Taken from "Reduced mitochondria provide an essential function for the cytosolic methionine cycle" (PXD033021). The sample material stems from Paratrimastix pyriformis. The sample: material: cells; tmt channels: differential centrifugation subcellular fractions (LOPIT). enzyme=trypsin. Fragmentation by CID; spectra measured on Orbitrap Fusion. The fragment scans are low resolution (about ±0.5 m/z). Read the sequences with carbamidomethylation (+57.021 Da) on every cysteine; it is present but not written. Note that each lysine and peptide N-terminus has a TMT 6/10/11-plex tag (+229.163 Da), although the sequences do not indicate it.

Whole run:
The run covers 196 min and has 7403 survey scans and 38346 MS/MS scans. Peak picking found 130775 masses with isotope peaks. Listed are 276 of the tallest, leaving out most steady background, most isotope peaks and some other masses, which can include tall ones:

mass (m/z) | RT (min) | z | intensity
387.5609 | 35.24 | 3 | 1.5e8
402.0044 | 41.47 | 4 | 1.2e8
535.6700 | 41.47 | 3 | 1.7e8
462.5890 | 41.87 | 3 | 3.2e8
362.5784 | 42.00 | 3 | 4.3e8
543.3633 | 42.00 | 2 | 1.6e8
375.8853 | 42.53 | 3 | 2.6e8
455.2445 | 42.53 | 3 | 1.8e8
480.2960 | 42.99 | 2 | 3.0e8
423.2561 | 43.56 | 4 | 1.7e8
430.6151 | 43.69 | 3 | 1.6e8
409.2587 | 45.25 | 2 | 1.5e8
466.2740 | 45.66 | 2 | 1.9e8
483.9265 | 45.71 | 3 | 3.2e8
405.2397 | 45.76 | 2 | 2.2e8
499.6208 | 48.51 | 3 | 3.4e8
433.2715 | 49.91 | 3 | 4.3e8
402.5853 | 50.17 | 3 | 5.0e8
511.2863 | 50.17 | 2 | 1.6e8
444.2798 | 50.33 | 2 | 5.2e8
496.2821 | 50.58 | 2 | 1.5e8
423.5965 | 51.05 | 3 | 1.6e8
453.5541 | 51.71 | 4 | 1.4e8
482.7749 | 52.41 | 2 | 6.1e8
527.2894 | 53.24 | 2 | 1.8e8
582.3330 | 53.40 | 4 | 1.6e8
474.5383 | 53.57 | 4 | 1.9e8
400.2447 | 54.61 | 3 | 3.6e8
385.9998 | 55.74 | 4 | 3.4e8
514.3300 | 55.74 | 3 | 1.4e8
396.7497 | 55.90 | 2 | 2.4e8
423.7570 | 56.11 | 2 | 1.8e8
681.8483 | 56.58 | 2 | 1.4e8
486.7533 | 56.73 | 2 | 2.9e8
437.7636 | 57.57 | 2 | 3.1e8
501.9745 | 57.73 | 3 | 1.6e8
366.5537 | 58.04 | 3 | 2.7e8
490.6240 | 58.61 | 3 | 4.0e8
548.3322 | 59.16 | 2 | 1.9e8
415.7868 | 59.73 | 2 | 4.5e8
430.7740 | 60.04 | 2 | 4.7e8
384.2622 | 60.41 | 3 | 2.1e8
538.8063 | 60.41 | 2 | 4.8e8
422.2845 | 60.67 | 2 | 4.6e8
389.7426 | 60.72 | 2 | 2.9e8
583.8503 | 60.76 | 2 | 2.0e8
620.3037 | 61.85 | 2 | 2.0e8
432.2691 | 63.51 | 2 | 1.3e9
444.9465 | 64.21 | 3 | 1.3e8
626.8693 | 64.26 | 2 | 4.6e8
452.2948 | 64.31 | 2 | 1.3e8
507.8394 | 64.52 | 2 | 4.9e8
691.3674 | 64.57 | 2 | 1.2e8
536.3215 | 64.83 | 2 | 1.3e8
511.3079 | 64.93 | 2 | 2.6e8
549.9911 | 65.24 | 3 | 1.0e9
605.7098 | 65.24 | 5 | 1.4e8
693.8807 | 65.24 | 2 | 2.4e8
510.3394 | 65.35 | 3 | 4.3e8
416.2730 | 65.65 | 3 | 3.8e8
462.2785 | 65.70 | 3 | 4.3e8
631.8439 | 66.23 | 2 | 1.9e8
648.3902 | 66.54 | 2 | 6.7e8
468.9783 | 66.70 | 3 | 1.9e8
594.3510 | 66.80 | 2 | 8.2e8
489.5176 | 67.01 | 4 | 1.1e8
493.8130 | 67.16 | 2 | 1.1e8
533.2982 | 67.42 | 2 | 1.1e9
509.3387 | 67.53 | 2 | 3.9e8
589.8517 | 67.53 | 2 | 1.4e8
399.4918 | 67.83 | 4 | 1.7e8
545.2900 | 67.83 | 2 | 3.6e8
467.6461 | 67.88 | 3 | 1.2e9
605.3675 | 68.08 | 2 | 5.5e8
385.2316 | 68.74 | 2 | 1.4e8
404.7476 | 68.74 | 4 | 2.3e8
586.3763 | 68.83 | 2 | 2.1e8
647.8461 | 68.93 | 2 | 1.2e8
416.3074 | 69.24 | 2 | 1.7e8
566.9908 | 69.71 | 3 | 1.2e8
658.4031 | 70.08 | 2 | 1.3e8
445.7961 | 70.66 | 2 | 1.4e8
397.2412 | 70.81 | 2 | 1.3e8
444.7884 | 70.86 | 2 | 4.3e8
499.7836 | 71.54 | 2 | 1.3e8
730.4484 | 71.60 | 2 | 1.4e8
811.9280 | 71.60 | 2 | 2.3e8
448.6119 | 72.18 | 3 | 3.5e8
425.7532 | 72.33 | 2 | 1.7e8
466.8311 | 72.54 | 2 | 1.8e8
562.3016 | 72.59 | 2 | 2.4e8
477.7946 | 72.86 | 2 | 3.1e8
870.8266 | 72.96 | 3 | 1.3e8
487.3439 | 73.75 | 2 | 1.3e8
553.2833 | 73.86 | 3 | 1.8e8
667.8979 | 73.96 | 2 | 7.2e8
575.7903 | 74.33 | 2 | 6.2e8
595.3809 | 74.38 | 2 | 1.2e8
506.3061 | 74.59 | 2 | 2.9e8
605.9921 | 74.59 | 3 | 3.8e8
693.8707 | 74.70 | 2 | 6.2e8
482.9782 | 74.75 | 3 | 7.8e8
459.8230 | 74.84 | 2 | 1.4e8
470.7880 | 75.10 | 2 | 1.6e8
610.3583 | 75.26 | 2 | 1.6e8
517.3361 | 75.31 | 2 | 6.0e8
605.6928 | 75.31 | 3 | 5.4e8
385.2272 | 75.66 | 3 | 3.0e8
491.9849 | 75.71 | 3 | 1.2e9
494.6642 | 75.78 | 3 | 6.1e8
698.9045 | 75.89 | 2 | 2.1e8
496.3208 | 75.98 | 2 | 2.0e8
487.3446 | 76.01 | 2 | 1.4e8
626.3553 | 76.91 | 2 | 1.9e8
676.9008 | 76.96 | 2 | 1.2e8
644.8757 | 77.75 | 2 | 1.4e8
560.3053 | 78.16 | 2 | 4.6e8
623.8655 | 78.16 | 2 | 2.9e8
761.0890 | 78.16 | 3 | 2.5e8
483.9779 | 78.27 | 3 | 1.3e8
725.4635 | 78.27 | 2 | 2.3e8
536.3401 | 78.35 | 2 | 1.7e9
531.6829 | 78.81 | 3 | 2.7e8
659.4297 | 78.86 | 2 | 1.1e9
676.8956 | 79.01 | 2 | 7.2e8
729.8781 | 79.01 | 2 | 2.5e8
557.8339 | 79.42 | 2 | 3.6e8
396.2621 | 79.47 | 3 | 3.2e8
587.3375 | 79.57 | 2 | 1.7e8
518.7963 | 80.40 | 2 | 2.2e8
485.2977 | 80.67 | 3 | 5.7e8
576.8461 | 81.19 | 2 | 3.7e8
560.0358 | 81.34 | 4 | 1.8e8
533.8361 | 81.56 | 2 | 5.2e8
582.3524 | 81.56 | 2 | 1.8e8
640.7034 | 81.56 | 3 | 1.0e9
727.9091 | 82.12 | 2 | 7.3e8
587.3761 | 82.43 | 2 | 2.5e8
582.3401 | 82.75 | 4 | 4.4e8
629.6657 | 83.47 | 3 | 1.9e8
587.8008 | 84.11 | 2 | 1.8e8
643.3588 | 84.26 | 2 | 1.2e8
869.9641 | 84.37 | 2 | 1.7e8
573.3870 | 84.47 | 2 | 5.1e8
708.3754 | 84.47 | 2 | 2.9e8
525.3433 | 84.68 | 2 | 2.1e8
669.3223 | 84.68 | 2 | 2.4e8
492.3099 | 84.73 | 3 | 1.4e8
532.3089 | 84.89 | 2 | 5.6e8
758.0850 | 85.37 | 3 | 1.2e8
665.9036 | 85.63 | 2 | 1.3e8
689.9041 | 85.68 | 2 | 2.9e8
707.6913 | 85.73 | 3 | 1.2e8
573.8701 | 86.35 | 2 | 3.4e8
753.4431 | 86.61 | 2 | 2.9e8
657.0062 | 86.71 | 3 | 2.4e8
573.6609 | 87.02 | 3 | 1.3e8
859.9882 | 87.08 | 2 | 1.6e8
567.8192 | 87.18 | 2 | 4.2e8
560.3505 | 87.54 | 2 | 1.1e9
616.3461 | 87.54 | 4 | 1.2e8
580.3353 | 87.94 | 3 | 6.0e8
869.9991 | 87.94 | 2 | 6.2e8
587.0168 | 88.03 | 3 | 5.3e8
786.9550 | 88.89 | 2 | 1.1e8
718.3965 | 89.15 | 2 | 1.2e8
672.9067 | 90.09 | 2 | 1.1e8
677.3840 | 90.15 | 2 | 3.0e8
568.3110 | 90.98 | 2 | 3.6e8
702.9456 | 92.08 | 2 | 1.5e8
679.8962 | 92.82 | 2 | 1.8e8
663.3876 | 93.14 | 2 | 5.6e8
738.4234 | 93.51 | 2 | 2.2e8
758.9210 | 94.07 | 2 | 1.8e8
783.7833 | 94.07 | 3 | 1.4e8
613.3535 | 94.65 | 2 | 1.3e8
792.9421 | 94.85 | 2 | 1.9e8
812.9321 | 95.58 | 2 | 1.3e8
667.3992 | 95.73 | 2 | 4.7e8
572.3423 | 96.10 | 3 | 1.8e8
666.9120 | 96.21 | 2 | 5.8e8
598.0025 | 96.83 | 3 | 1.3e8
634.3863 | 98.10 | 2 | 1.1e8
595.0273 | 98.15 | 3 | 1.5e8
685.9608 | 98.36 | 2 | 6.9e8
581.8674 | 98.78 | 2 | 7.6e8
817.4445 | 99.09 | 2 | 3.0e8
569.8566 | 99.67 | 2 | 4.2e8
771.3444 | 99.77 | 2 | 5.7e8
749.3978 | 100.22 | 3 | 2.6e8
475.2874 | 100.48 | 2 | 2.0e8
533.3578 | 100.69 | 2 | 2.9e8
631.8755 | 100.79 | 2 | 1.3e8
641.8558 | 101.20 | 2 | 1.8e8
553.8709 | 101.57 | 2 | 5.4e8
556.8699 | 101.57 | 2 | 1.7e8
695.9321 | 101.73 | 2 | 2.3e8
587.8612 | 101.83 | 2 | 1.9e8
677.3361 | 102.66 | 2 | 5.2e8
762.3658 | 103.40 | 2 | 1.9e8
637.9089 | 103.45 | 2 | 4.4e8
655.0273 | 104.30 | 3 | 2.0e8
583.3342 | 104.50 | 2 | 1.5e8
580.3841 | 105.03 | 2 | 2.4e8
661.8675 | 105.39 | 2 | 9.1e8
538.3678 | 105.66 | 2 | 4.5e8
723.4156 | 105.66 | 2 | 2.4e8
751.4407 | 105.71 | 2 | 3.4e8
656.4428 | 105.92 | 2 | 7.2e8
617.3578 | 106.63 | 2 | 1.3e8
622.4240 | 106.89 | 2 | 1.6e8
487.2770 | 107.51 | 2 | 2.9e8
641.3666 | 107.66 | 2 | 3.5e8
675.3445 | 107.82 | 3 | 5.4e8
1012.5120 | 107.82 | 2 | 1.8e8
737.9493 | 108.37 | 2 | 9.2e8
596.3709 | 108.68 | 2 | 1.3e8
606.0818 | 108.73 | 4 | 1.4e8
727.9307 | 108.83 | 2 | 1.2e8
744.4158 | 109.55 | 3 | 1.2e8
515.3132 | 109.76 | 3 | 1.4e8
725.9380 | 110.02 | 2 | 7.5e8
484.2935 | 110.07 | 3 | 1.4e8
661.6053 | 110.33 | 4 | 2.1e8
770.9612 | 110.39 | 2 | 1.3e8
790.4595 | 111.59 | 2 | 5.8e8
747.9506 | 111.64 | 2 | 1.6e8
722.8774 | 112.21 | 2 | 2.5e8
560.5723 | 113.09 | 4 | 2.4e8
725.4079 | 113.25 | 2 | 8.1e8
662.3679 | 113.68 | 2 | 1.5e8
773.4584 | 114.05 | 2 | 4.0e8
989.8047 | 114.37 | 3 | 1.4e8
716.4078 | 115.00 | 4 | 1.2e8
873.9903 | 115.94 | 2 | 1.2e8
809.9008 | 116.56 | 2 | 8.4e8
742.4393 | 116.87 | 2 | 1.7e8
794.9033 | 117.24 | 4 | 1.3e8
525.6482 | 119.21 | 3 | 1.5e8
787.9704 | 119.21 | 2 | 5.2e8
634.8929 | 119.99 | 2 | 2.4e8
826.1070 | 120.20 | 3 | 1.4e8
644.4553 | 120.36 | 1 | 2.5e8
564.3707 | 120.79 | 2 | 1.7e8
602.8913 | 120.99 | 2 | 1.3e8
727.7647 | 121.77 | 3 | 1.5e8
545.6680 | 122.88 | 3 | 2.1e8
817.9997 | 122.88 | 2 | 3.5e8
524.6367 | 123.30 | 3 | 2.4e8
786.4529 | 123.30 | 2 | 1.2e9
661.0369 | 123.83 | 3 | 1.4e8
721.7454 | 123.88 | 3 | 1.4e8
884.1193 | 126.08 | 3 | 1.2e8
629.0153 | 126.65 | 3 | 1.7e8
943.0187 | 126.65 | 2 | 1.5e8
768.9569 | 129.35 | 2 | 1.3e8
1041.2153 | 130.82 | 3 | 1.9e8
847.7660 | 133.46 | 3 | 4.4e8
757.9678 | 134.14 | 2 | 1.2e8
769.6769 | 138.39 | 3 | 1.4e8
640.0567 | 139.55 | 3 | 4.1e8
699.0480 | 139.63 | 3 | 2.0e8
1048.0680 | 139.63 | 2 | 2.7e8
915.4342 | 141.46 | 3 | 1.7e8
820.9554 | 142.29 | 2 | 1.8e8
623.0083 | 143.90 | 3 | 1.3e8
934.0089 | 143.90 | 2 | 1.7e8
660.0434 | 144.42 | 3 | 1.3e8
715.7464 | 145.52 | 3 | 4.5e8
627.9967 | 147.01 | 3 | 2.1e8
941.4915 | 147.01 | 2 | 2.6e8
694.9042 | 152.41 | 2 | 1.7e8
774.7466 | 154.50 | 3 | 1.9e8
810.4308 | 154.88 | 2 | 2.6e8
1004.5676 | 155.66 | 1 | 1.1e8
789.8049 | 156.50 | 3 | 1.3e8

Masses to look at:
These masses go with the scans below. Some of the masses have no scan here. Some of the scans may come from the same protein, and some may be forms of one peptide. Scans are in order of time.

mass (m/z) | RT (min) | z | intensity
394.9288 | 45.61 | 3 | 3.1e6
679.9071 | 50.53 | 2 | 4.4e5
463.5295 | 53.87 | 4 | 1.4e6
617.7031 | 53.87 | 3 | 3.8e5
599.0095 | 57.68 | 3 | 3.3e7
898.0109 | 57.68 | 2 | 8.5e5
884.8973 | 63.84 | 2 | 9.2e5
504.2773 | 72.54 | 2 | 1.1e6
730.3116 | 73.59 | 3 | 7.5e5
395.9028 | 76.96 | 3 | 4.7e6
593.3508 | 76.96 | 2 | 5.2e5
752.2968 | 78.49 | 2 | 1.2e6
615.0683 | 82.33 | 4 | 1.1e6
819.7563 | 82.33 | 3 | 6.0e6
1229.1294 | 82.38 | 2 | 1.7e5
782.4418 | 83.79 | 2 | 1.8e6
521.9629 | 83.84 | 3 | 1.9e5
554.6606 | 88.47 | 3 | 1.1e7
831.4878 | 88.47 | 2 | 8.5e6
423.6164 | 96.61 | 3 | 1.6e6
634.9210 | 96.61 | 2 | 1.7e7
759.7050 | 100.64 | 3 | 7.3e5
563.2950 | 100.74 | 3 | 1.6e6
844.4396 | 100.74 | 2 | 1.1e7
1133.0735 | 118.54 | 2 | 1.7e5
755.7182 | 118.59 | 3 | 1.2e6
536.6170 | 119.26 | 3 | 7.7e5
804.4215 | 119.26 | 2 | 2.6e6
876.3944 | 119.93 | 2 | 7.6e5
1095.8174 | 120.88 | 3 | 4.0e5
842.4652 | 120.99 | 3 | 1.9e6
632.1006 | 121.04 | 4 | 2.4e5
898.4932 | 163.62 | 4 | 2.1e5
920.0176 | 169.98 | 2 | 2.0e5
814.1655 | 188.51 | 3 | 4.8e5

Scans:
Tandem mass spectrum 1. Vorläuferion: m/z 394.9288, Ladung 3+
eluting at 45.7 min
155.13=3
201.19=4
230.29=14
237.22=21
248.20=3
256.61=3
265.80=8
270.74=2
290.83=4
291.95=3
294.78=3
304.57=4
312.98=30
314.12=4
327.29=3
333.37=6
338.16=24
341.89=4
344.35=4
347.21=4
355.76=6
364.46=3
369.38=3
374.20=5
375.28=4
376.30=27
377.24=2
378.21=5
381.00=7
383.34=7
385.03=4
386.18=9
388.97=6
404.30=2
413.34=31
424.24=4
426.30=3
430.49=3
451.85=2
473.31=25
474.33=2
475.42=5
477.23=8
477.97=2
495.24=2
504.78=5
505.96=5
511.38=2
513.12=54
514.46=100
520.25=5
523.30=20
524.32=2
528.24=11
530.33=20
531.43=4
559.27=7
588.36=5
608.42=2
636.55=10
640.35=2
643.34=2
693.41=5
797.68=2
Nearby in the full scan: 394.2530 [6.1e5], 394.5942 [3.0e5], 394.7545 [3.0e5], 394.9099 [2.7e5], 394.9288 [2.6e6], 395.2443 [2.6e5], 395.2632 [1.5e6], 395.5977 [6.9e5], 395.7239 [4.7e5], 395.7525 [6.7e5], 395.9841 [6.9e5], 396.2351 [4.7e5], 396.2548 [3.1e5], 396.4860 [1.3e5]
Peak identities: y_1 (376.30), y_2 (473.31), y_2(2+) (237.22), y_3 (530.33), y_4 (643.34), b_1 (386.18), b_3-NH3 (523.30), y_1 iso1 (377.24), y_2 iso1 (474.33), b_3-NH3 iso1 (524.32), y_3 iso1 (531.43)
Putative IDs:
- RPGLGPK | 98%
From: Vacuolar sorting protein 39/Transforming growth factor beta receptor-associated domain-containing protein (PAPYR_924, A0ABQ8UZT7)

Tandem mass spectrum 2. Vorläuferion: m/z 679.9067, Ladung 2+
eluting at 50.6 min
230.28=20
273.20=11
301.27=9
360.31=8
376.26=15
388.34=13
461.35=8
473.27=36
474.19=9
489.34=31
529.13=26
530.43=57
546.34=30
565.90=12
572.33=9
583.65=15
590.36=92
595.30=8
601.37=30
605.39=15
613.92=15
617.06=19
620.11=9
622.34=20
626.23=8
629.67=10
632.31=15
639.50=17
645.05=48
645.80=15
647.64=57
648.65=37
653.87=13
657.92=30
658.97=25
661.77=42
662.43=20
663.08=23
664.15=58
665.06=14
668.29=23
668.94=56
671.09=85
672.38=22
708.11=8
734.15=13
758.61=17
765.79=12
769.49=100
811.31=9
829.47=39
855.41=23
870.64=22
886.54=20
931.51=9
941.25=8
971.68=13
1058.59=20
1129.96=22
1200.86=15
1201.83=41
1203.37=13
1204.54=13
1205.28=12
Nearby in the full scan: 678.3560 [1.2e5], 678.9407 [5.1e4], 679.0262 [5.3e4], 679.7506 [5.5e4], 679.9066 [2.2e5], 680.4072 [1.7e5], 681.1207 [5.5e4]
Peak identities: y_1 (376.26), y_2 (473.27), y_3 (530.43), y_4 (601.37), y_5 (672.38), y_6 (769.49), y_7 (870.64), y_8 (971.68), y_9 (1058.59), b_1 (301.27), b_2 (388.34), b_3 (489.34), b_4 (590.36), b_7 (829.47), b_8 (886.54), b_4-H2O (572.33), a_1 (273.20), a_2 (360.31), a_3 (461.35), prec-H2O(2+) (671.09), y_2 iso1 (474.19)
Putative IDs:
- ASTTPAAGPK | 99%
From: WW domain-containing protein (PAPYR_5035, A0ABQ8UL73)

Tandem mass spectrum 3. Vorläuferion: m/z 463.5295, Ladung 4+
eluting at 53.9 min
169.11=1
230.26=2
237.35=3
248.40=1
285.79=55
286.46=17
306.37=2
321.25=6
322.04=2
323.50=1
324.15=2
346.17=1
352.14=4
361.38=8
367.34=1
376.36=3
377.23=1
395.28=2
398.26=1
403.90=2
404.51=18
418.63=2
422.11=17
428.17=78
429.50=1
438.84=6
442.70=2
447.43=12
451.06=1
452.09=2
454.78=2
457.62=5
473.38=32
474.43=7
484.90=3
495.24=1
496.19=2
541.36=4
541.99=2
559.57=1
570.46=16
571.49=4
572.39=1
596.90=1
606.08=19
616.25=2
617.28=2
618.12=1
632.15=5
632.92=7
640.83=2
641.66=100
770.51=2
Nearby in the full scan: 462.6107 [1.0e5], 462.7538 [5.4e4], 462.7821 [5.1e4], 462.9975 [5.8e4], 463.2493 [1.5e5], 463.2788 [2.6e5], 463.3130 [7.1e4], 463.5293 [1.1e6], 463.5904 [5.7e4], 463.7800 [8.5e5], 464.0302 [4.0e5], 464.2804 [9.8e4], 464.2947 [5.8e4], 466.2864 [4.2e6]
Peak identities: y_1 (376.36), y_2 (473.38), y_2(2+) (237.35), y_3 (570.46), y_3(2+) (285.79), y_4(2+) (321.25), b_4(2+) (484.90), b_5(2+) (541.36), b_6(2+) (606.08), b_6(3+) (404.51), b_7(3+) (428.17), b_7-H2O(3+) (422.11), b_7(2+) or y_4 (641.66), y_2 iso1 (474.43), y_3 iso1 (571.49)
Putative IDs:
- HEDKIEAPPK | 99%
From: Uncharacterized protein (PAPYR_3649, A0ABQ8UP75)

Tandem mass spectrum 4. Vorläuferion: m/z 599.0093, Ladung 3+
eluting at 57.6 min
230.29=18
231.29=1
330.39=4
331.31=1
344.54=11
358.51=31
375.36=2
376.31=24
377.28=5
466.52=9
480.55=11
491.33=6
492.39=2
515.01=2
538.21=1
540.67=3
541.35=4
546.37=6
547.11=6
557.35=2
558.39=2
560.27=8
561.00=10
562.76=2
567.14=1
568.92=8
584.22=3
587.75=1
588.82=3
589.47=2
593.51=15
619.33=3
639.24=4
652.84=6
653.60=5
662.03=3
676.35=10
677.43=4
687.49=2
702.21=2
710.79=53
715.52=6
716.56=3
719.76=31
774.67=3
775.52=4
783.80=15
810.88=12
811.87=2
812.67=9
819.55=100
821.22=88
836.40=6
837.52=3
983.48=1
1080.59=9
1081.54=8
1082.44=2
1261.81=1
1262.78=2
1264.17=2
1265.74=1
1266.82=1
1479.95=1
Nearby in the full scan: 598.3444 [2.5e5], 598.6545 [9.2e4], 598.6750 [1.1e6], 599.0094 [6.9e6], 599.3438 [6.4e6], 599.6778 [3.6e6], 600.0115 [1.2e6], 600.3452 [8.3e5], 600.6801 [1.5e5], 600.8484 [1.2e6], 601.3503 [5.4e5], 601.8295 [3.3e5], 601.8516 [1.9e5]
Peak identities: y_1 (376.31), y_2 (491.33), y_3 (619.33), y_4 (676.35), y_5 (836.40), y_6 (983.48), y_7 (1080.59), y_7(2+) (540.67), y_8(2+) (719.76), b_2 (715.52), b_2(2+) (358.51), b_3 (812.67), b_4(2+) (480.55), b_5(2+) (560.27), b_6(2+) (588.82), b_7(2+) (652.84), b_8(2+) (710.79), y_1 iso1 (377.28), y_4 iso1 (677.43), b_2 iso1 (716.56), y_5 iso1 (837.52)
Putative IDs:
- QKPFCGQDK | 99%
From: PSI domain-containing protein (PAPYR_1971, A0ABQ8USA2)

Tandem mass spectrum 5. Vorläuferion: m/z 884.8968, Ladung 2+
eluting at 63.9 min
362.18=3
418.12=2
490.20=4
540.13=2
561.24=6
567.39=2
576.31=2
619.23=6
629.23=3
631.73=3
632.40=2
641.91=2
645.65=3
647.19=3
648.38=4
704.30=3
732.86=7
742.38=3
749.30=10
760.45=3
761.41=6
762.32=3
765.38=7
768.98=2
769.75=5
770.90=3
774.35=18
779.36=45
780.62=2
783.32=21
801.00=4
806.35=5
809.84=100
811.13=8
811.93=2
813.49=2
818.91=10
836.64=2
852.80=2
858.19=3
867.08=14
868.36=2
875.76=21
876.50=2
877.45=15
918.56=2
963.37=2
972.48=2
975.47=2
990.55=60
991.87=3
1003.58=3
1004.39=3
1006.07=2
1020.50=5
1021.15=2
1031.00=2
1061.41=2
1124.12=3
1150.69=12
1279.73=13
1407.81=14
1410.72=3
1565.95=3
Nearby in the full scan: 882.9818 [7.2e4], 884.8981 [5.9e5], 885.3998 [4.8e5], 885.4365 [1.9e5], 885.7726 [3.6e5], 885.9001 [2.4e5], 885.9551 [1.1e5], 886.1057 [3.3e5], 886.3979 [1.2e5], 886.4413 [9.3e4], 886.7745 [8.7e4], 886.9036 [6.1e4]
Peak identities: y_4 (362.18), y_5 (490.20), y_6 (619.23), y_7 (779.36), y_10 (1020.50), y_14 (1410.72), b_3 (561.24), b_4 (648.38), b_5 (749.30), b_6 (806.35), b_7 (877.45), b_8 (990.55), b_9 (1150.69), b_10 (1279.73), b_11 (1407.81), y_7-H2O (761.41), y_10-NH3 (1003.58), b_8-H2O (972.48), prec-H2O(2+) (875.76)
Putative IDs:
- ESDSTGAICEQGTAN | 99%
From: PSI domain-containing protein (PAPYR_1971, A0ABQ8USA2)

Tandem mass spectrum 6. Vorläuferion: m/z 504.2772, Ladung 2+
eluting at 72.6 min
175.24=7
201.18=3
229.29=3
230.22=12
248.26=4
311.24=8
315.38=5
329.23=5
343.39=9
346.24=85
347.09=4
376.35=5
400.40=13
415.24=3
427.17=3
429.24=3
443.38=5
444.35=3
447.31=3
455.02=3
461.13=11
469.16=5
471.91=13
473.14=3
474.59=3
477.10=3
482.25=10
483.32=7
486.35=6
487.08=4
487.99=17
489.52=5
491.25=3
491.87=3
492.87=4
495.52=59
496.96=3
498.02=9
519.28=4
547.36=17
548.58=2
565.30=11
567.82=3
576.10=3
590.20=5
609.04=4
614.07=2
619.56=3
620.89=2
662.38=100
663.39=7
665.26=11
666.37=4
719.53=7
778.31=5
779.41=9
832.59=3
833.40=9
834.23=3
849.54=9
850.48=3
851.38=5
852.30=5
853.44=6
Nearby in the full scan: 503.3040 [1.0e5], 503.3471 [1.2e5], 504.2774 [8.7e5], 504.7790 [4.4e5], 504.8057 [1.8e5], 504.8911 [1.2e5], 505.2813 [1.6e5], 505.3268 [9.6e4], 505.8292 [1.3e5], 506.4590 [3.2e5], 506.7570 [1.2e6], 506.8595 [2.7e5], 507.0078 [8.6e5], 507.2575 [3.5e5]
Peak identities: y_1 (175.24), y_3 (346.24), y_4 (461.13), y_6 (665.26), b_1 (343.39), b_2 (400.40), b_3 (547.36), b_4 (662.38), b_5 (719.53), b_6 (833.40), y_3-NH3 (329.23), a_1 (315.38), prec-H2O(2+) (495.52), b_4 iso1 (663.39), y_6 iso1 (666.37), b_6 iso1 (834.23)
Putative IDs:
- LGFN[+0.9840]GNR | 99%
From: Transmembrane 9 superfamily member (PAPYR_2327, A0ABQ8UQ47)

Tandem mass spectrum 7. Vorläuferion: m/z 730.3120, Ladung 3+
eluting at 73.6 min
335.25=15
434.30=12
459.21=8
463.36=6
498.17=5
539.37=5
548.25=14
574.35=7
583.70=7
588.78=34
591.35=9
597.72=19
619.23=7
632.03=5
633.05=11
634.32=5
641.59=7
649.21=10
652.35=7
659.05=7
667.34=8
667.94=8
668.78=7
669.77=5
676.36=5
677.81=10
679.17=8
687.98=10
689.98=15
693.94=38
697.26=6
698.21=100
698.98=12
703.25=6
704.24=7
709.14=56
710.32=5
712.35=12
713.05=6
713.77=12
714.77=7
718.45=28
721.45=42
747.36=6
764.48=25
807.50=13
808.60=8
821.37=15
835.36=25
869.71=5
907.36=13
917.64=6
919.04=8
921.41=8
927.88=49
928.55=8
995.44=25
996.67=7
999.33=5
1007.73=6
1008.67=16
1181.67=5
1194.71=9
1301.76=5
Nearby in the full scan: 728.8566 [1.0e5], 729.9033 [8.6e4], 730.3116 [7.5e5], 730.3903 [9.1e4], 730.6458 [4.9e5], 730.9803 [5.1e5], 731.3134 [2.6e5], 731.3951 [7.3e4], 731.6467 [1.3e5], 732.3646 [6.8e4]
Peak identities: y_2 (335.25), y_3 (434.30), y_4 (548.25), y_5 (649.21), y_6 (764.48), y_7 (835.36), y_8 (995.44), y_8(2+) (498.17), y_9 (1181.67), y_11(2+) (721.45), b_4 (619.23), b_7 (907.36), b_9 (1194.71), b_9(2+) (597.72), b_10(2+) (677.81), b_13(2+) (821.37), b_15(2+) (927.88), b_9-H2O(2+) (588.78), b_15-H2O(2+) (919.04), y_9(2+) or a_4 (591.35)
Putative IDs:
- ACGTAGCTWCADTNVCR | 99%
From: PSI domain-containing protein (PAPYR_1971, A0ABQ8USA2)

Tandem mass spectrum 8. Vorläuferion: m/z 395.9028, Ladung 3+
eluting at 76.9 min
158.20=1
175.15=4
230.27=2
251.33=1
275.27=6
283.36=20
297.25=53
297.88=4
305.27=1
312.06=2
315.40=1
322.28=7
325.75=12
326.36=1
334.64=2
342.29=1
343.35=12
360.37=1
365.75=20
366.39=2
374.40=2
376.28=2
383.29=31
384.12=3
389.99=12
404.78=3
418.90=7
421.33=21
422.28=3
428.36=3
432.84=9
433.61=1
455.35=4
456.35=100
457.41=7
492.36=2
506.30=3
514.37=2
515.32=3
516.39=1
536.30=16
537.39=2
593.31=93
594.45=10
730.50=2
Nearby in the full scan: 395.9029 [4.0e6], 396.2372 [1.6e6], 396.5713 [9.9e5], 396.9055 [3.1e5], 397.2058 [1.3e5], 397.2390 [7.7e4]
Peak identities: y_1 (175.15), y_2 (322.28), y_3 (421.33), y_4 (536.30), y_5 (593.31), y_6(2+) (365.75), b_1 (343.35), b_2 (456.35), b_4(2+) (325.75), b_5(2+) (383.29), b_6(2+) (432.84), b_7(2+) (506.30), a_2 (428.36), y_5(2+) or b_3(2+) (297.25), prec-H2O(3+) (389.99), b_2 iso1 (457.41), y_4 iso1 (537.39), y_5 iso1 (594.45)
Putative IDs:
- LLHGDVFR | 99%
From: Transmembrane 9 superfamily member (PAPYR_2327, A0ABQ8UQ47)

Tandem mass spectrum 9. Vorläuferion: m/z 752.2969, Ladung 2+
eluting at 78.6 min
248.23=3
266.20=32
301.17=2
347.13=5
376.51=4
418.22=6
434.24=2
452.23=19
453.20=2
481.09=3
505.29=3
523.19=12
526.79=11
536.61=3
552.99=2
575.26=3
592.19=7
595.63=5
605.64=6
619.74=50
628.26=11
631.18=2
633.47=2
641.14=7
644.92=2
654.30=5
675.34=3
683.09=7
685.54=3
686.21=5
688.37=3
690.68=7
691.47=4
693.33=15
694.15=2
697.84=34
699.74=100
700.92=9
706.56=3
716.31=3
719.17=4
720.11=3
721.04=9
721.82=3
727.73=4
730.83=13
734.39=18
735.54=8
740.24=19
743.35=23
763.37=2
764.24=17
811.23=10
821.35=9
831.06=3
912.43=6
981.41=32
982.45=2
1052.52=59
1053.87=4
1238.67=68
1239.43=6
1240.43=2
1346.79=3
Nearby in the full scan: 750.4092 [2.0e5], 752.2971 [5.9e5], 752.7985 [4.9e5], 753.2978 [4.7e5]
Peak identities: y_2 (266.20), y_3 (452.23), y_4 (523.19), y_5 (683.09), y_6 (740.24), y_7 (811.23), y_8 (912.43), b_3 (592.19), b_4 (693.33), b_5 (764.24), b_6 (821.35), b_7 (981.41), b_8 (1052.52), b_9 (1238.67), y_3-H2O (434.24), b_4-H2O (675.34), prec-H2O(2+) (743.35), y_3 iso1 (453.20), b_4 iso1 (694.15), b_7 iso1 (982.45)
Putative IDs:
- DCSTAGCAWCS | 99%
From: PSI domain-containing protein (PAPYR_1971, A0ABQ8USA2)

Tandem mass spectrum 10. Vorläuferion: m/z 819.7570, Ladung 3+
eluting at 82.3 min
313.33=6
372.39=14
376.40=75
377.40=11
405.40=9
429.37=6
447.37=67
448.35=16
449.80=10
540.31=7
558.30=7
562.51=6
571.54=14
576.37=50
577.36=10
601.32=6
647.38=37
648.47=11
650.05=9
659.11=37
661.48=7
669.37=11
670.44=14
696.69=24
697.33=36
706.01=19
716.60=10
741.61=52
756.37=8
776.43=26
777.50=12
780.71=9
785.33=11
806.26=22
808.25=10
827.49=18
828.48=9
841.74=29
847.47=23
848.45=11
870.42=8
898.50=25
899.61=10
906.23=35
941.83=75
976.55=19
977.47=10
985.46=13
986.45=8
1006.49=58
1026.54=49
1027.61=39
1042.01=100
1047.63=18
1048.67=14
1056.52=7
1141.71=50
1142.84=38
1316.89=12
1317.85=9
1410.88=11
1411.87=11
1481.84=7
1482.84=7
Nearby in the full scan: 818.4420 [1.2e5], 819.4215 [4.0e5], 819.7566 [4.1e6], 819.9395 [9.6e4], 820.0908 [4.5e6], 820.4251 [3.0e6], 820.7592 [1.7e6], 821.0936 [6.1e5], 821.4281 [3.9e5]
Peak identities: y_1 (376.40), y_2 (447.37), y_3 (576.37), y_4 (647.38), y_5 (776.43), y_6 (847.47), y_7 (976.55), y_8 (1047.63), y_11(2+) (659.11), y_12(2+) (716.60), y_13(2+) (780.71), b_2 (372.39), b_4 (540.31), b_5 (669.37), b_6 (756.37), b_7 (827.49), b_8 (898.50), b_8(2+) (449.80), b_9 (1026.54), b_10 (1141.71), b_10(2+) (571.54), b_12(2+) (670.44), b_13(2+) (706.01), b_14 (1481.84), b_14(2+) (741.61), b_15(2+) (806.26), b_16(2+) (841.74), b_17(2+) (906.23), b_18(2+) (941.83), y_2-H2O (429.37), y_3-H2O (558.30), y_10-H2O(2+) (601.32), y_11-H2O(2+) (650.05), b_10-H2O(2+) (562.51), b_12-H2O(2+) (661.48), a_8 (870.42), y_1 iso1 (377.40), y_2 iso1 (448.35), y_3 iso1 (577.36), y_4 iso1 (648.47), y_5 iso1 (777.50), b_7 iso1 (828.48), y_6 iso1 (848.45), b_8 iso1 (899.61), y_7 iso1 (977.47), b_9 iso1 (1027.61), y_8 iso1 (1048.67), b_10 iso1 (1142.84), b_14 iso1 (1482.84)
Putative IDs:
- AAPAESAAQDPTAAEAEAEAK | 99%
From: WW domain-containing protein (PAPYR_5035, A0ABQ8UL73)

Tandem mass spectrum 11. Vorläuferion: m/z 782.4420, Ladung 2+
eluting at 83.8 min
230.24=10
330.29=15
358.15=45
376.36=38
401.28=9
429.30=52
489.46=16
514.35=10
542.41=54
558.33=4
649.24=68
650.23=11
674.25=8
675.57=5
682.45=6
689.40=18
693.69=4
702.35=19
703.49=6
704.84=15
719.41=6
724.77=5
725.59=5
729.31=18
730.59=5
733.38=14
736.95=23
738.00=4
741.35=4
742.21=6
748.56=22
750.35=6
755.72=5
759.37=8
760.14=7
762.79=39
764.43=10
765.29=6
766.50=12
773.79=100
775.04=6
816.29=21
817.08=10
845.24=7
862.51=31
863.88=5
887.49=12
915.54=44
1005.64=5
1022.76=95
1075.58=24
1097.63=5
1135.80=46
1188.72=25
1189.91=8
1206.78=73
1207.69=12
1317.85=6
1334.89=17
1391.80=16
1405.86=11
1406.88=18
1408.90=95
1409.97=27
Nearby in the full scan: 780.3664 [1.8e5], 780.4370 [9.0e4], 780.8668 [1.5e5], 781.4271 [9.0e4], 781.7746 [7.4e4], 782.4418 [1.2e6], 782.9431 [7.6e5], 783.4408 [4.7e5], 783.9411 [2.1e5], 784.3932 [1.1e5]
Peak identities: y_1 (376.36), y_2 (489.46), y_3 (649.24), y_4 (748.56), y_5 (862.51), y_6 (1022.76), y_7 (1135.80), y_8 (1206.78), b_1 (358.15), b_2 (429.30), b_3 (542.41), b_4 (702.35), b_5 (816.29), b_6 (915.54), b_7 (1075.58), b_8 (1188.72), y_4-H2O (730.59), y_6-NH3 (1005.64), a_1 (330.29), a_2 (401.28), a_3 (514.35), a_6 (887.49), prec-H2O(2+) (773.79), y_3 iso1 (650.23), b_4 iso1 (703.49), b_8 iso1 (1189.91), y_8 iso1 (1207.69)
Putative IDs:
- QAICNVCLK | 99%
From: Proteasome subunit alpha type (PAPYR_3593, A0ABQ8US79)

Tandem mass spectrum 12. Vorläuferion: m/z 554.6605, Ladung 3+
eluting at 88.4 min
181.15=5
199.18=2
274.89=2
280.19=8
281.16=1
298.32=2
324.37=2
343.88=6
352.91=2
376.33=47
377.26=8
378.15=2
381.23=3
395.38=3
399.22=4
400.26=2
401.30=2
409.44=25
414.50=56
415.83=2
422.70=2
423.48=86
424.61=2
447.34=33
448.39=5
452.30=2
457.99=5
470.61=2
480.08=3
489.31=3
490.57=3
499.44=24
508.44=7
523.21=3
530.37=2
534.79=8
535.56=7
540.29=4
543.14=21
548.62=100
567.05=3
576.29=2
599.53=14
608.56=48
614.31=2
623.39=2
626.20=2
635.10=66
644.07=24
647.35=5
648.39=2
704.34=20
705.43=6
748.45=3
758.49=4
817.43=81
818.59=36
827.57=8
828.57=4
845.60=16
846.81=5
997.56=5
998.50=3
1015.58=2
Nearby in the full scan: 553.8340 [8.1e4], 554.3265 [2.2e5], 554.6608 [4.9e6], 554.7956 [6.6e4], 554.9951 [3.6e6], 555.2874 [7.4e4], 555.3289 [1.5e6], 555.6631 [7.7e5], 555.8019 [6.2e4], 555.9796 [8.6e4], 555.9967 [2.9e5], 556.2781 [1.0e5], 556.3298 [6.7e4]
Peak identities: y_1 (376.33), y_2 (447.34), y_4(2+) (324.37), y_5 (748.45), y_6 (845.60), y_6(2+) (423.48), y_7(2+) (480.08), b_2 (489.31), b_3 (576.29), b_4 (704.34), b_5 (817.43), b_5(2+) (409.44), b_7 (1015.58), b_7(2+) (508.44), b_9(2+) (608.56), b_10(2+) (644.07), y_3-H2O (530.37), y_6-H2O (827.57), y_6-H2O(2+) (414.50), y_8-H2O(2+) (534.79), b_7-H2O (997.56), b_7-H2O(2+) (499.44), b_9-H2O(2+) (599.53), b_10-H2O(2+) (635.10), y_1 iso1 (377.26), y_2 iso1 (448.39), b_4 iso1 (705.43), b_5 iso1 (818.59), b_7-H2O iso1 (998.50)
Putative IDs:
- CVSQIPTVTAK | 99%
From: PSI domain-containing protein (PAPYR_1971, A0ABQ8USA2)

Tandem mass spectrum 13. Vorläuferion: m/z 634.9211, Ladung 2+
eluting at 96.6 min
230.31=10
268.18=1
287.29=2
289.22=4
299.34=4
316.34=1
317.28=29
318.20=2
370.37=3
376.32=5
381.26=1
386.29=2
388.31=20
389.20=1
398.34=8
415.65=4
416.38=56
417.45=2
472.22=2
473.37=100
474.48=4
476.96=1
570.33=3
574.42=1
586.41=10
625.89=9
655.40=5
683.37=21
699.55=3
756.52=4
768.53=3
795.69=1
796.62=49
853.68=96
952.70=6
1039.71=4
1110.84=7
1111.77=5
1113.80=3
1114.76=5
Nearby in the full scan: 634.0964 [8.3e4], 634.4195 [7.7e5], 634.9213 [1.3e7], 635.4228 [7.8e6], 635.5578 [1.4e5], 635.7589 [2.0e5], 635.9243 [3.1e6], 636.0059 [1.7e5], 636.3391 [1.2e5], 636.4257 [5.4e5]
Peak identities: y_1 (376.32), y_2 (473.37), y_3 (586.41), y_4 (699.55), y_5 (756.52), y_6 (853.68), y_7 (952.70), b_1 (317.28), b_2 (416.38), b_4 (570.33), b_5 (683.37), b_6 (796.62), b_2-H2O (398.34), a_1 (289.22), a_2 (388.31), a_5 (655.40), a_6 (768.53), prec-H2O(2+) (625.89), b_2 iso1 (417.45), y_2 iso1 (474.48)
Putative IDs:
- SVPGLIPK | 99%
From: Transmembrane 9 superfamily member (PAPYR_2327, A0ABQ8UQ47)

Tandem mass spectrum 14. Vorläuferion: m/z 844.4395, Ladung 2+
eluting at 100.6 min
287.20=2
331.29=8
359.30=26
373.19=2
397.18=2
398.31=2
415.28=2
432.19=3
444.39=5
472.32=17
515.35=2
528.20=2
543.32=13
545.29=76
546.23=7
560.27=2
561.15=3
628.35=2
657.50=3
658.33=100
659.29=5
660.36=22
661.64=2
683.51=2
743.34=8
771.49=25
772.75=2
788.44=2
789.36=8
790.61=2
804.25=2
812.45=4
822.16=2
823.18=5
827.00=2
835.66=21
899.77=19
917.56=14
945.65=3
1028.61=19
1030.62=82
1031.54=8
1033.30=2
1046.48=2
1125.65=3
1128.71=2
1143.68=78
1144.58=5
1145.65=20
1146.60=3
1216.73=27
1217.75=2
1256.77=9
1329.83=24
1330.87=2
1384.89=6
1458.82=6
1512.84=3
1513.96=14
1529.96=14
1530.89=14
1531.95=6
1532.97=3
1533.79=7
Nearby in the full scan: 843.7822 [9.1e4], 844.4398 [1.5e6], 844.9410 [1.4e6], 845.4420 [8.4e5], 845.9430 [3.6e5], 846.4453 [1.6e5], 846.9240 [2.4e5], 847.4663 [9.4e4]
Peak identities: y_3 (432.19), y_4 (545.29), y_5 (660.36), y_6 (789.36), y_7 (917.56), y_8 (1030.62), y_9 (1145.65), y_10 (1216.73), y_11 (1329.83), b_1 (359.30), b_2 (472.32), b_3 (543.32), b_4 (658.33), b_5 (771.49), b_6 (899.77), b_7 (1028.61), b_8 (1143.68), b_9 (1256.77), b_10 (1384.89), b_11 (1513.96), y_2-NH3 (287.20), y_3-NH3 (415.28), b_8-H2O (1125.65), a_1 (331.29), a_2 (444.39), a_3 (515.35), prec-H2O(2+) (835.66), y_4 iso1 (546.23), b_4 iso1 (659.29), y_8 iso1 (1031.54), b_8 iso1 (1144.58), y_9 iso1 (1146.60), y_10 iso1 (1217.75), y_11 iso1 (1330.87)
Putative IDs:
- EIADIQEDLQER | 99%
From: Uncharacterized protein (PAPYR_3649, A0ABQ8UP75)

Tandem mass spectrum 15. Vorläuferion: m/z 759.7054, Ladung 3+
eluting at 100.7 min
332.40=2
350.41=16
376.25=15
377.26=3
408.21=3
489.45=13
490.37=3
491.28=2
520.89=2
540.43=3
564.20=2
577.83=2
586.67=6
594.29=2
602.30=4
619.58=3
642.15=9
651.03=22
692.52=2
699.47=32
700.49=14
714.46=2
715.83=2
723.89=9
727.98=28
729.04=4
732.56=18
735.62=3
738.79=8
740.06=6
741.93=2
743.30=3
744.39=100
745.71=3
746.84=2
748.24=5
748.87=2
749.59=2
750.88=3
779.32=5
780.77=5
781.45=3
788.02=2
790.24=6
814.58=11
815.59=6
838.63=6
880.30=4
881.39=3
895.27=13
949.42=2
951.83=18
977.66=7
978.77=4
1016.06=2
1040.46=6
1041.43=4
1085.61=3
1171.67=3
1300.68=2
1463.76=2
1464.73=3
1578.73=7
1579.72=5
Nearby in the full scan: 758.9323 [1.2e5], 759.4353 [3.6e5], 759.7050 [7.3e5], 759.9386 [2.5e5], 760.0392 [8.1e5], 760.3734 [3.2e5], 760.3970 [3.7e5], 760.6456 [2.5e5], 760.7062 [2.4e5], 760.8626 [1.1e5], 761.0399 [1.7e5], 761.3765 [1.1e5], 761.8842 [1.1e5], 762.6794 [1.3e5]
Peak identities: y_1 (376.25), y_2 (489.45), y_3 (602.30), y_4(2+) (350.41), y_5 (814.58), y_6 (977.66), y_8(2+) (619.58), b_3 (564.20), b_5 (779.32), b_6 (880.30), b_7 (1040.46), b_7(2+) (520.89), b_8 (1171.67), b_9 (1300.68), b_9(2+) (651.03), b_10(2+) (732.56), b_11 (1578.73), b_12(2+) (838.63), b_13(2+) (895.27), b_14(2+) (951.83), y_4 or y_9(2+) (699.47), y_1 iso1 (377.26), y_2 iso1 (490.37), y_5 iso1 (815.59), b_6 iso1 (881.39), y_6 iso1 (978.77), b_7 iso1 (1041.43), b_11 iso1 (1579.72)
Putative IDs:
- CSSSQTCMEYDPILK | 99%
From: PSI domain-containing protein (PAPYR_1971, A0ABQ8USA2)

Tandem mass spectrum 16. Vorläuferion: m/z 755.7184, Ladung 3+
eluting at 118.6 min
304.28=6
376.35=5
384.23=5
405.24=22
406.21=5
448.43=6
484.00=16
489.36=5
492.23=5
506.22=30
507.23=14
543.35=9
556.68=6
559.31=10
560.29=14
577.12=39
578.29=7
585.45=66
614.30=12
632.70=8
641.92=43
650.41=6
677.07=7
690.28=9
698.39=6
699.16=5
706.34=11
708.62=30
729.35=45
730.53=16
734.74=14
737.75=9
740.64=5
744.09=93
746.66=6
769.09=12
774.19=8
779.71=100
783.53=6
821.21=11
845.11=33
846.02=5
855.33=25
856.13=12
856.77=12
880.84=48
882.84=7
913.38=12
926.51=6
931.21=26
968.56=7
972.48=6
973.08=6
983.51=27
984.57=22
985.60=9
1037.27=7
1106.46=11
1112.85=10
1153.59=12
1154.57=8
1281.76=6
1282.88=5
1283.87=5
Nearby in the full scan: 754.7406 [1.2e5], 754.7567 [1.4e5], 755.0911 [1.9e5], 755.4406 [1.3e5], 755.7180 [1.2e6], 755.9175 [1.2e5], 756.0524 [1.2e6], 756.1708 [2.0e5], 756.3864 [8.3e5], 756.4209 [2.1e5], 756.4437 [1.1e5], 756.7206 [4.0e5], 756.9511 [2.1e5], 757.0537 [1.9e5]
Peak identities: y_2 (304.28), y_3 (405.24), y_4 (506.22), y_6 (708.62), y_7 (855.33), y_8 (983.51), y_8(2+) (492.23), y_10 (1153.59), y_11 (1281.76), y_12(2+) (677.07), y_14(2+) (769.09), b_3 (543.35), b_4 (614.30), b_5 (729.35), b_7 (913.38), b_10(2+) (585.45), b_12(2+) (706.34), b_13(2+) (779.71), b_14(2+) (845.11), b_15(2+) (880.84), b_16(2+) (931.21), y_5-H2O (559.31), y_5-NH3 (560.29), y_6-H2O (690.28), b_17-H2O(2+) (972.48), y_5 or y_10(2+) (577.12), y_3 iso1 (406.21), y_4 iso1 (507.23), b_5 iso1 (730.53), y_10 iso1 (1154.57), y_11 iso1 (1282.88)
Putative IDs:
- EALADPSAQGLQFMATTER | 99%
From: Vacuolar sorting protein 39/Transforming growth factor beta receptor-associated domain-containing protein (PAPYR_924, A0ABQ8UZT7)

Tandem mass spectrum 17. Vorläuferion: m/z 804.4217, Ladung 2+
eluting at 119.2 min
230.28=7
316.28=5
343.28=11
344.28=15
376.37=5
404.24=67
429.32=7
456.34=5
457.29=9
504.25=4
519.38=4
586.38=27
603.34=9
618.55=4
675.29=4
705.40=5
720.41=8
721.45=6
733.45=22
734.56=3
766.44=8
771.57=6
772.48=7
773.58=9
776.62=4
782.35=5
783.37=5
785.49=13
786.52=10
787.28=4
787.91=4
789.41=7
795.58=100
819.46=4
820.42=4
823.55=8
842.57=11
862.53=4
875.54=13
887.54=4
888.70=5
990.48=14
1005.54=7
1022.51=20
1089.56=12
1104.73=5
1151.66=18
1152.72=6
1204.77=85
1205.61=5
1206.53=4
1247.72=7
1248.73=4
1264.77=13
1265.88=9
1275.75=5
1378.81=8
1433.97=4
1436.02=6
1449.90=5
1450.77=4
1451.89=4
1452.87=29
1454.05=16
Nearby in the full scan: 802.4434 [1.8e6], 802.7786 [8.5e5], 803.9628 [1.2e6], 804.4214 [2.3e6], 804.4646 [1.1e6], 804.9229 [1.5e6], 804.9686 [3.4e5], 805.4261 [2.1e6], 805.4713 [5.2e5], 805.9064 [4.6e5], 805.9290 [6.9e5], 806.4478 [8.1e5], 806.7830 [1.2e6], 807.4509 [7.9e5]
Peak identities: y_4 (404.24), y_5 (519.38), y_6 (618.55), y_8 (875.54), y_9 (1022.51), y_10 (1151.66), y_11 (1264.77), b_1 (344.28), b_2 (457.29), b_3 (586.38), b_4 (733.45), b_6 (990.48), b_7 (1089.56), b_8 (1204.77), b_9 (1275.75), y_9-NH3 (1005.54), a_2 (429.32), a_4 (705.40), a_5 (776.62), prec-H2O(2+) (795.58), b_4 iso1 (734.56), y_10 iso1 (1152.72), b_8 iso1 (1205.61), y_11 iso1 (1265.88)
Putative IDs:
- NIEFAWVDAGTR | 99%
From: Proteasome subunit alpha type (PAPYR_3593, A0ABQ8US79)

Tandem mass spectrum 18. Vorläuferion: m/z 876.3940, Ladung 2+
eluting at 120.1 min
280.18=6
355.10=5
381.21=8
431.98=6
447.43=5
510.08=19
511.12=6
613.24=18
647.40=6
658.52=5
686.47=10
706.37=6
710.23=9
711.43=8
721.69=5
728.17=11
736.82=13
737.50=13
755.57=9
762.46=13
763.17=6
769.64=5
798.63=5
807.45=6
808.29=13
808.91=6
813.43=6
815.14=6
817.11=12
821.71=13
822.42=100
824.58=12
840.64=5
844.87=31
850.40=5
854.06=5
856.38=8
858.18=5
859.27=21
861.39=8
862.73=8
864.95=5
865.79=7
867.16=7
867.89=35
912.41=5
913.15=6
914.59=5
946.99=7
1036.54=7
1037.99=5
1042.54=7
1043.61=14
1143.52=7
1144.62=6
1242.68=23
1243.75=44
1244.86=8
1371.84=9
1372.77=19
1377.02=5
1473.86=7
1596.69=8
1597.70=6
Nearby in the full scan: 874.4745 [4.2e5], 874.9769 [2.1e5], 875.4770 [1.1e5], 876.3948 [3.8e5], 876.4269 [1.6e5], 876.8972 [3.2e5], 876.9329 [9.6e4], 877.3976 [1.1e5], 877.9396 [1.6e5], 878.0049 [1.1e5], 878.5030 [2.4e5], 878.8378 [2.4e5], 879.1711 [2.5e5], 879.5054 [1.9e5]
Peak identities: y_2 (280.18), y_3 (381.21), y_4 (510.08), y_6 (710.23), y_8 (912.41), b_5 (840.64), b_7 (1042.54), b_8 (1143.52), b_9 (1242.68), b_10 (1371.84), b_5-H2O (822.42), y_4 iso1 (511.12), b_8 iso1 (1144.62)
Putative IDs:
- FNYGEAMTVETCT | 99%
From: Proteasome subunit alpha type (PAPYR_3593, A0ABQ8US79)

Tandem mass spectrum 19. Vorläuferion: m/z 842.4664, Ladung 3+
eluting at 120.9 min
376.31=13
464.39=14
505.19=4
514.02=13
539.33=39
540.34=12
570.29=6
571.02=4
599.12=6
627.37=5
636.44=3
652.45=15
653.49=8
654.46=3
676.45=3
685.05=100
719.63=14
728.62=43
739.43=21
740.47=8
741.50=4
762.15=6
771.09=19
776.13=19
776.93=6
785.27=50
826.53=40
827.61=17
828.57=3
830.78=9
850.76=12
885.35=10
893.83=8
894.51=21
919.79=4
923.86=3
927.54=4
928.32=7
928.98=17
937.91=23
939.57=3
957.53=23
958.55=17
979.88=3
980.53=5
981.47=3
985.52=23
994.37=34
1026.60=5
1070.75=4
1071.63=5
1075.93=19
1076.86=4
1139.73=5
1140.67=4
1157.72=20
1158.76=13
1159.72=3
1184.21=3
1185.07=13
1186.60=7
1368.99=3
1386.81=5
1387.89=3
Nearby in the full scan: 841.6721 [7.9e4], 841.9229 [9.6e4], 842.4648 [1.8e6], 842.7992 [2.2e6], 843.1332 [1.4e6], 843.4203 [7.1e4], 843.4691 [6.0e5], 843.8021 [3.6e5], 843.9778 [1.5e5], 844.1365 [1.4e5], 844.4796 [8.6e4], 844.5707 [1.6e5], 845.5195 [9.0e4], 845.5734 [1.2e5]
Peak identities: y_1 (376.31), y_2 (539.33), y_3 (652.45), y_4 (739.43), y_5 (826.53), y_6 (957.53), y_8 (1157.72), y_11 (1386.81), b_6 (927.54), b_6(2+) (464.39), b_7 (1026.60), b_7(2+) (514.02), b_8 (1139.73), b_10(2+) (627.37), b_11(2+) (685.05), b_12(2+) (728.62), b_13(2+) (785.27), b_14(2+) (850.76), b_16(2+) (937.91), b_17(2+) (994.37), b_18(2+) (1075.93), y_6-H2O (939.57), b_12-H2O(2+) (719.63), b_13-H2O(2+) (776.13), y_2 iso1 (540.34), y_3 iso1 (653.49), y_4 iso1 (740.47), y_5 iso1 (827.61), y_6 iso1 (958.55), y_8 iso1 (1158.76), y_11 iso1 (1387.89)
Putative IDs:
- RQNLGEVLGGDSLMSSLYK | 99%
From: Transmembrane 9 superfamily member (PAPYR_2327, A0ABQ8UQ47)

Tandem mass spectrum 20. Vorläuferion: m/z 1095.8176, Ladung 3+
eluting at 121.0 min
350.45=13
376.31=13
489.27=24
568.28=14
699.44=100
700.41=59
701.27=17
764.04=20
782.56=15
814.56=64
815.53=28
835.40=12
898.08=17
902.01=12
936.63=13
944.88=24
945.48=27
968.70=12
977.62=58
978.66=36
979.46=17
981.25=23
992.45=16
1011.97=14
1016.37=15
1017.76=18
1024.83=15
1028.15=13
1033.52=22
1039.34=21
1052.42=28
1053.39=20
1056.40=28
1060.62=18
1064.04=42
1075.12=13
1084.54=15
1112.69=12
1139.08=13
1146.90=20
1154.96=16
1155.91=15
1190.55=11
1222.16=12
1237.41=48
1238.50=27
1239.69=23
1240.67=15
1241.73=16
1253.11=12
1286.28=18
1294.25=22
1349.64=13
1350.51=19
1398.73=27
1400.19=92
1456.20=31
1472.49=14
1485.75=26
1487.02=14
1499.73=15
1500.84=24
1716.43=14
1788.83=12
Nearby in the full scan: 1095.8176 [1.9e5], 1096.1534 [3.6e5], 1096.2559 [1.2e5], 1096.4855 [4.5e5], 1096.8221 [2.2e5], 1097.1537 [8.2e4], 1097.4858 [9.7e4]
Compared with scan 15, the neutral mass is about 1008.34 Da heavier. The peaks in common include scan 15's y_1, y_2, y_4(2+), y_5 and y_6. Moved by the same mass, divided by the ion's charge: that scan's b_9(2+) to 1154.96 (b_18(2+) here).
Peak identities: y_1 (376.31), y_2 (489.27), y_4 (699.44), y_4(2+) (350.45), y_5 (814.56), y_6 (977.62), y_8 (1237.41), b_7 (981.25), b_8 (1052.42), b_11 (1485.75), b_18(2+) (1154.96), b_20(2+) (1294.25), b_15(2+) or y_14(2+) (944.88), b_16(2+) or y_15(2+) (1024.83), y_4 iso1 (700.41), y_5 iso1 (815.53), y_6 iso1 (978.66), b_8 iso1 (1053.39)
Putative IDs:
- DCSTAGCAWCSSSQTCMEYDPILK | 99%
From: PSI domain-containing protein (PAPYR_1971, A0ABQ8USA2)

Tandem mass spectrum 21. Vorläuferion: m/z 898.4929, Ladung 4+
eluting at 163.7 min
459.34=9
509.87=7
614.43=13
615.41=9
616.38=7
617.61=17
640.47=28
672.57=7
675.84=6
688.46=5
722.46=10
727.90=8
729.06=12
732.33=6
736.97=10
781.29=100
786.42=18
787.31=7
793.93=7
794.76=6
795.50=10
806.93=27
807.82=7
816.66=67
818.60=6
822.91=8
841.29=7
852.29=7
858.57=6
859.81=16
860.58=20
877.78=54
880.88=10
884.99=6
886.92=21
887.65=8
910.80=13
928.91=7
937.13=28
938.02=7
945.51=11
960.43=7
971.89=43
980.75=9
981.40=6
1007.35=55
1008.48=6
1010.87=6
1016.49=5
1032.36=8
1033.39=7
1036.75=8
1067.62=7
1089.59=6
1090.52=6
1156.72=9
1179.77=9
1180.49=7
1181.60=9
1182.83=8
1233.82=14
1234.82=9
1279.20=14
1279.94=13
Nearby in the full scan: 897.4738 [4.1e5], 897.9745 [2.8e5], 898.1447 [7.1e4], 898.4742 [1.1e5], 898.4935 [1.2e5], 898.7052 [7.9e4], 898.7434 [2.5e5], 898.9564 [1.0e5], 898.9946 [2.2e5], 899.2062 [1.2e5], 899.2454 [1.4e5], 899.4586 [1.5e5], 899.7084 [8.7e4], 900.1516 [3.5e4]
Peak identities: none
Putative IDs: no reliable match

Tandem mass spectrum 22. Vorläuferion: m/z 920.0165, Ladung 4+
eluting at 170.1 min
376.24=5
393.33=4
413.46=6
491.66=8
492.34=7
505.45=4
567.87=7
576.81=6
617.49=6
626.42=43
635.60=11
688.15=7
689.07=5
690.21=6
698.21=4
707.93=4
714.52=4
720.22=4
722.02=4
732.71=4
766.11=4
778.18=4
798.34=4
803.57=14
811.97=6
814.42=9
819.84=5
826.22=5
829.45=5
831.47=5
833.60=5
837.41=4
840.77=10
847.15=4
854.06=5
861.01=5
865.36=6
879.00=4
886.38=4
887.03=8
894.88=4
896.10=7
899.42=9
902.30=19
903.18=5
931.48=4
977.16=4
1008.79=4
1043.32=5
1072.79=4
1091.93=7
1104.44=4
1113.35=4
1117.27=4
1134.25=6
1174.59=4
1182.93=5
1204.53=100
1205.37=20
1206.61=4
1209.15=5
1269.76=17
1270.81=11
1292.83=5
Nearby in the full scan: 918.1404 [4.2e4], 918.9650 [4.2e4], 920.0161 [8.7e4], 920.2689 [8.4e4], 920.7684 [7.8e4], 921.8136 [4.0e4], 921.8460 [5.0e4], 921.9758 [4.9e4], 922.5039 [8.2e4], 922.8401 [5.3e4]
Peak identities: none
Putative IDs: no reliable match

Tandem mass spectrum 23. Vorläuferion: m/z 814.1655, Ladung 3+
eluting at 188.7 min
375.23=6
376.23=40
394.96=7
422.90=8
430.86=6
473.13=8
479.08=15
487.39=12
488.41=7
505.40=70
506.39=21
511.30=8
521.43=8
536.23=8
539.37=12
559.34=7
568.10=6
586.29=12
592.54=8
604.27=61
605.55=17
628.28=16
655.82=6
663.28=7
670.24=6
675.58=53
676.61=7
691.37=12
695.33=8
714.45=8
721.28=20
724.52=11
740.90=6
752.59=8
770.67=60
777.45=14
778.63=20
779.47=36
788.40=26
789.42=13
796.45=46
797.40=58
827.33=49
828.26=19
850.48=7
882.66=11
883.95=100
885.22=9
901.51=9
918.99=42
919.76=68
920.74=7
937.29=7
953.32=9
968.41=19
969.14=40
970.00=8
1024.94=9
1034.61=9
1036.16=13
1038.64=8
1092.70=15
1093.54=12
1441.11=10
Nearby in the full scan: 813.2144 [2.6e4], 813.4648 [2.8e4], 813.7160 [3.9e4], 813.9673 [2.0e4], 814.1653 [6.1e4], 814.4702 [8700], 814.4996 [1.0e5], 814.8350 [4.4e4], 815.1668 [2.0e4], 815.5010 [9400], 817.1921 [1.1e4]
Peak identities: y_1 (376.23), y_2 (505.40), y_3 (604.27), y_4 (675.58), y_5 (788.40), y_5(2+) (394.96), y_6 (901.51), b_3 (487.39), b_10(2+) (592.54), b_11(2+) (628.28), b_13(2+) (721.28), b_14(2+) (770.67), b_15(2+) (827.33), b_16(2+) (883.95), b_17(2+) (918.99), y_3-H2O (586.29), y_15-H2O(2+) (882.66), b_18(2+) or y_17-H2O(2+) (968.41), y_2 iso1 (506.39), y_4 iso1 (676.61), y_5 iso1 (789.42)
Putative IDs:
- LGSTALAIQVAEGVLLAVEK | 90%
From: Proteasome subunit alpha type (PAPYR_3593, A0ABQ8US79)

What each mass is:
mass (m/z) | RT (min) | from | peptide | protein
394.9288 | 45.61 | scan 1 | RPGLGPK | Vacuolar sorting protein 39/Transforming growth factor beta receptor-associated domain-containing protein (A0ABQ8UZT7)
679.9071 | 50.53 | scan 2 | ASTTPAAGPK | WW domain-containing protein (A0ABQ8UL73)
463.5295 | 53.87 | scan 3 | HEDKIEAPPK | Uncharacterized protein (A0ABQ8UP75)
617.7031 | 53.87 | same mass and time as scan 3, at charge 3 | HEDKIEAPPK | Uncharacterized protein (A0ABQ8UP75)
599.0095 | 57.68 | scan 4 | QKPFCGQDK | PSI domain-containing protein (A0ABQ8USA2)
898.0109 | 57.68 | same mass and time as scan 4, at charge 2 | QKPFCGQDK | PSI domain-containing protein (A0ABQ8USA2)
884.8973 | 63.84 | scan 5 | ESDSTGAICEQGTAN | PSI domain-containing protein (A0ABQ8USA2)
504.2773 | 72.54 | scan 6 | LGFN[+0.9840]GNR | Transmembrane 9 superfamily member (A0ABQ8UQ47)
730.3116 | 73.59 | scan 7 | ACGTAGCTWCADTNVCR | PSI domain-containing protein (A0ABQ8USA2)
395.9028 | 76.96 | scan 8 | LLHGDVFR | Transmembrane 9 superfamily member (A0ABQ8UQ47)
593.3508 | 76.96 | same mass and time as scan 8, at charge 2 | LLHGDVFR | Transmembrane 9 superfamily member (A0ABQ8UQ47)
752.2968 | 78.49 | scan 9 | DCSTAGCAWCS | PSI domain-containing protein (A0ABQ8USA2)
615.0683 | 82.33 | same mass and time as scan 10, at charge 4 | AAPAESAAQDPTAAEAEAEAK | WW domain-containing protein (A0ABQ8UL73)
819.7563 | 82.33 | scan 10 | AAPAESAAQDPTAAEAEAEAK | WW domain-containing protein (A0ABQ8UL73)
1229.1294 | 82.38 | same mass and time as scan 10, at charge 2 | AAPAESAAQDPTAAEAEAEAK | WW domain-containing protein (A0ABQ8UL73)
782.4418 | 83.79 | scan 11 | QAICNVCLK | Proteasome subunit alpha type (A0ABQ8US79)
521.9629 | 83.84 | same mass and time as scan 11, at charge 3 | QAICNVCLK | Proteasome subunit alpha type (A0ABQ8US79)
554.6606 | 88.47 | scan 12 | CVSQIPTVTAK | PSI domain-containing protein (A0ABQ8USA2)
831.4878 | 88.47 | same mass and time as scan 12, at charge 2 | CVSQIPTVTAK | PSI domain-containing protein (A0ABQ8USA2)
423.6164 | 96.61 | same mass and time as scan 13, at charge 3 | SVPGLIPK | Transmembrane 9 superfamily member (A0ABQ8UQ47)
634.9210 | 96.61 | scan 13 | SVPGLIPK | Transmembrane 9 superfamily member (A0ABQ8UQ47)
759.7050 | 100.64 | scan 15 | CSSSQTCMEYDPILK | PSI domain-containing protein (A0ABQ8USA2)
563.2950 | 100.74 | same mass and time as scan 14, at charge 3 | EIADIQEDLQER | Uncharacterized protein (A0ABQ8UP75)
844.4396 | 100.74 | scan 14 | EIADIQEDLQER | Uncharacterized protein (A0ABQ8UP75)
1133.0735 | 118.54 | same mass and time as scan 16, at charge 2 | EALADPSAQGLQFMATTER | Vacuolar sorting protein 39/Transforming growth factor beta receptor-associated domain-containing protein (A0ABQ8UZT7)
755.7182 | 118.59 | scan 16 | EALADPSAQGLQFMATTER | Vacuolar sorting protein 39/Transforming growth factor beta receptor-associated domain-containing protein (A0ABQ8UZT7)
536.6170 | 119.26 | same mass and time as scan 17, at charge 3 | NIEFAWVDAGTR | Proteasome subunit alpha type (A0ABQ8US79)
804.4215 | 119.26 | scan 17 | NIEFAWVDAGTR | Proteasome subunit alpha type (A0ABQ8US79)
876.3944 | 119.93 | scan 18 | FNYGEAMTVETCT | Proteasome subunit alpha type (A0ABQ8US79)
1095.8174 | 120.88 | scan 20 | DCSTAGCAWCSSSQTCMEYDPILK | PSI domain-containing protein (A0ABQ8USA2)
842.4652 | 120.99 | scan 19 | RQNLGEVLGGDSLMSSLYK | Transmembrane 9 superfamily member (A0ABQ8UQ47)
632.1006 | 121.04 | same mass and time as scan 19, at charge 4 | RQNLGEVLGGDSLMSSLYK | Transmembrane 9 superfamily member (A0ABQ8UQ47)
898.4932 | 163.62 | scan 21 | unknown | -
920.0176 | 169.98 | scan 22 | unknown | -
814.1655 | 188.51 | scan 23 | LGSTALAIQVAEGVLLAVEK | Proteasome subunit alpha type (A0ABQ8US79)

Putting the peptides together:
- Scans 1 and 16: 2 peptides of Vacuolar sorting protein 39/Transforming growth factor beta receptor-associated domain-containing protein (PAPYR_924, A0ABQ8UZT7). These scans cover residues 561-579 and 706-712 of its 1040 residues.
- Scans 2 and 10: 2 peptides of WW domain-containing protein (PAPYR_5035, A0ABQ8UL73). These scans cover residues 378-387 and 491-511 of its 591 residues.
- Scans 3 and 14: 2 peptides of Uncharacterized protein (PAPYR_3649, A0ABQ8UP75). These scans cover residues 66-77 and 180-189 of its 196 residues.
- Scans 4, 5, 7, 9, 12, 15 and 20: 7 peptides of PSI domain-containing protein (PAPYR_1971, A0ABQ8USA2). These scans cover residues 71-102, 155-163, 188-211 and 330-340 of its 397 residues.
- Scans 6, 8, 13 and 19: 4 peptides of Transmembrane 9 superfamily member (PAPYR_2327, A0ABQ8UQ47). These scans cover residues 68-86, 162-168, 278-285 and 435-442 of its 592 residues.
- Scans 11, 17, 18 and 23: 4 peptides of Proteasome subunit alpha type (PAPYR_3593, A0ABQ8US79). These scans cover residues 33-52, 101-122 and 211-222 of its 246 residues.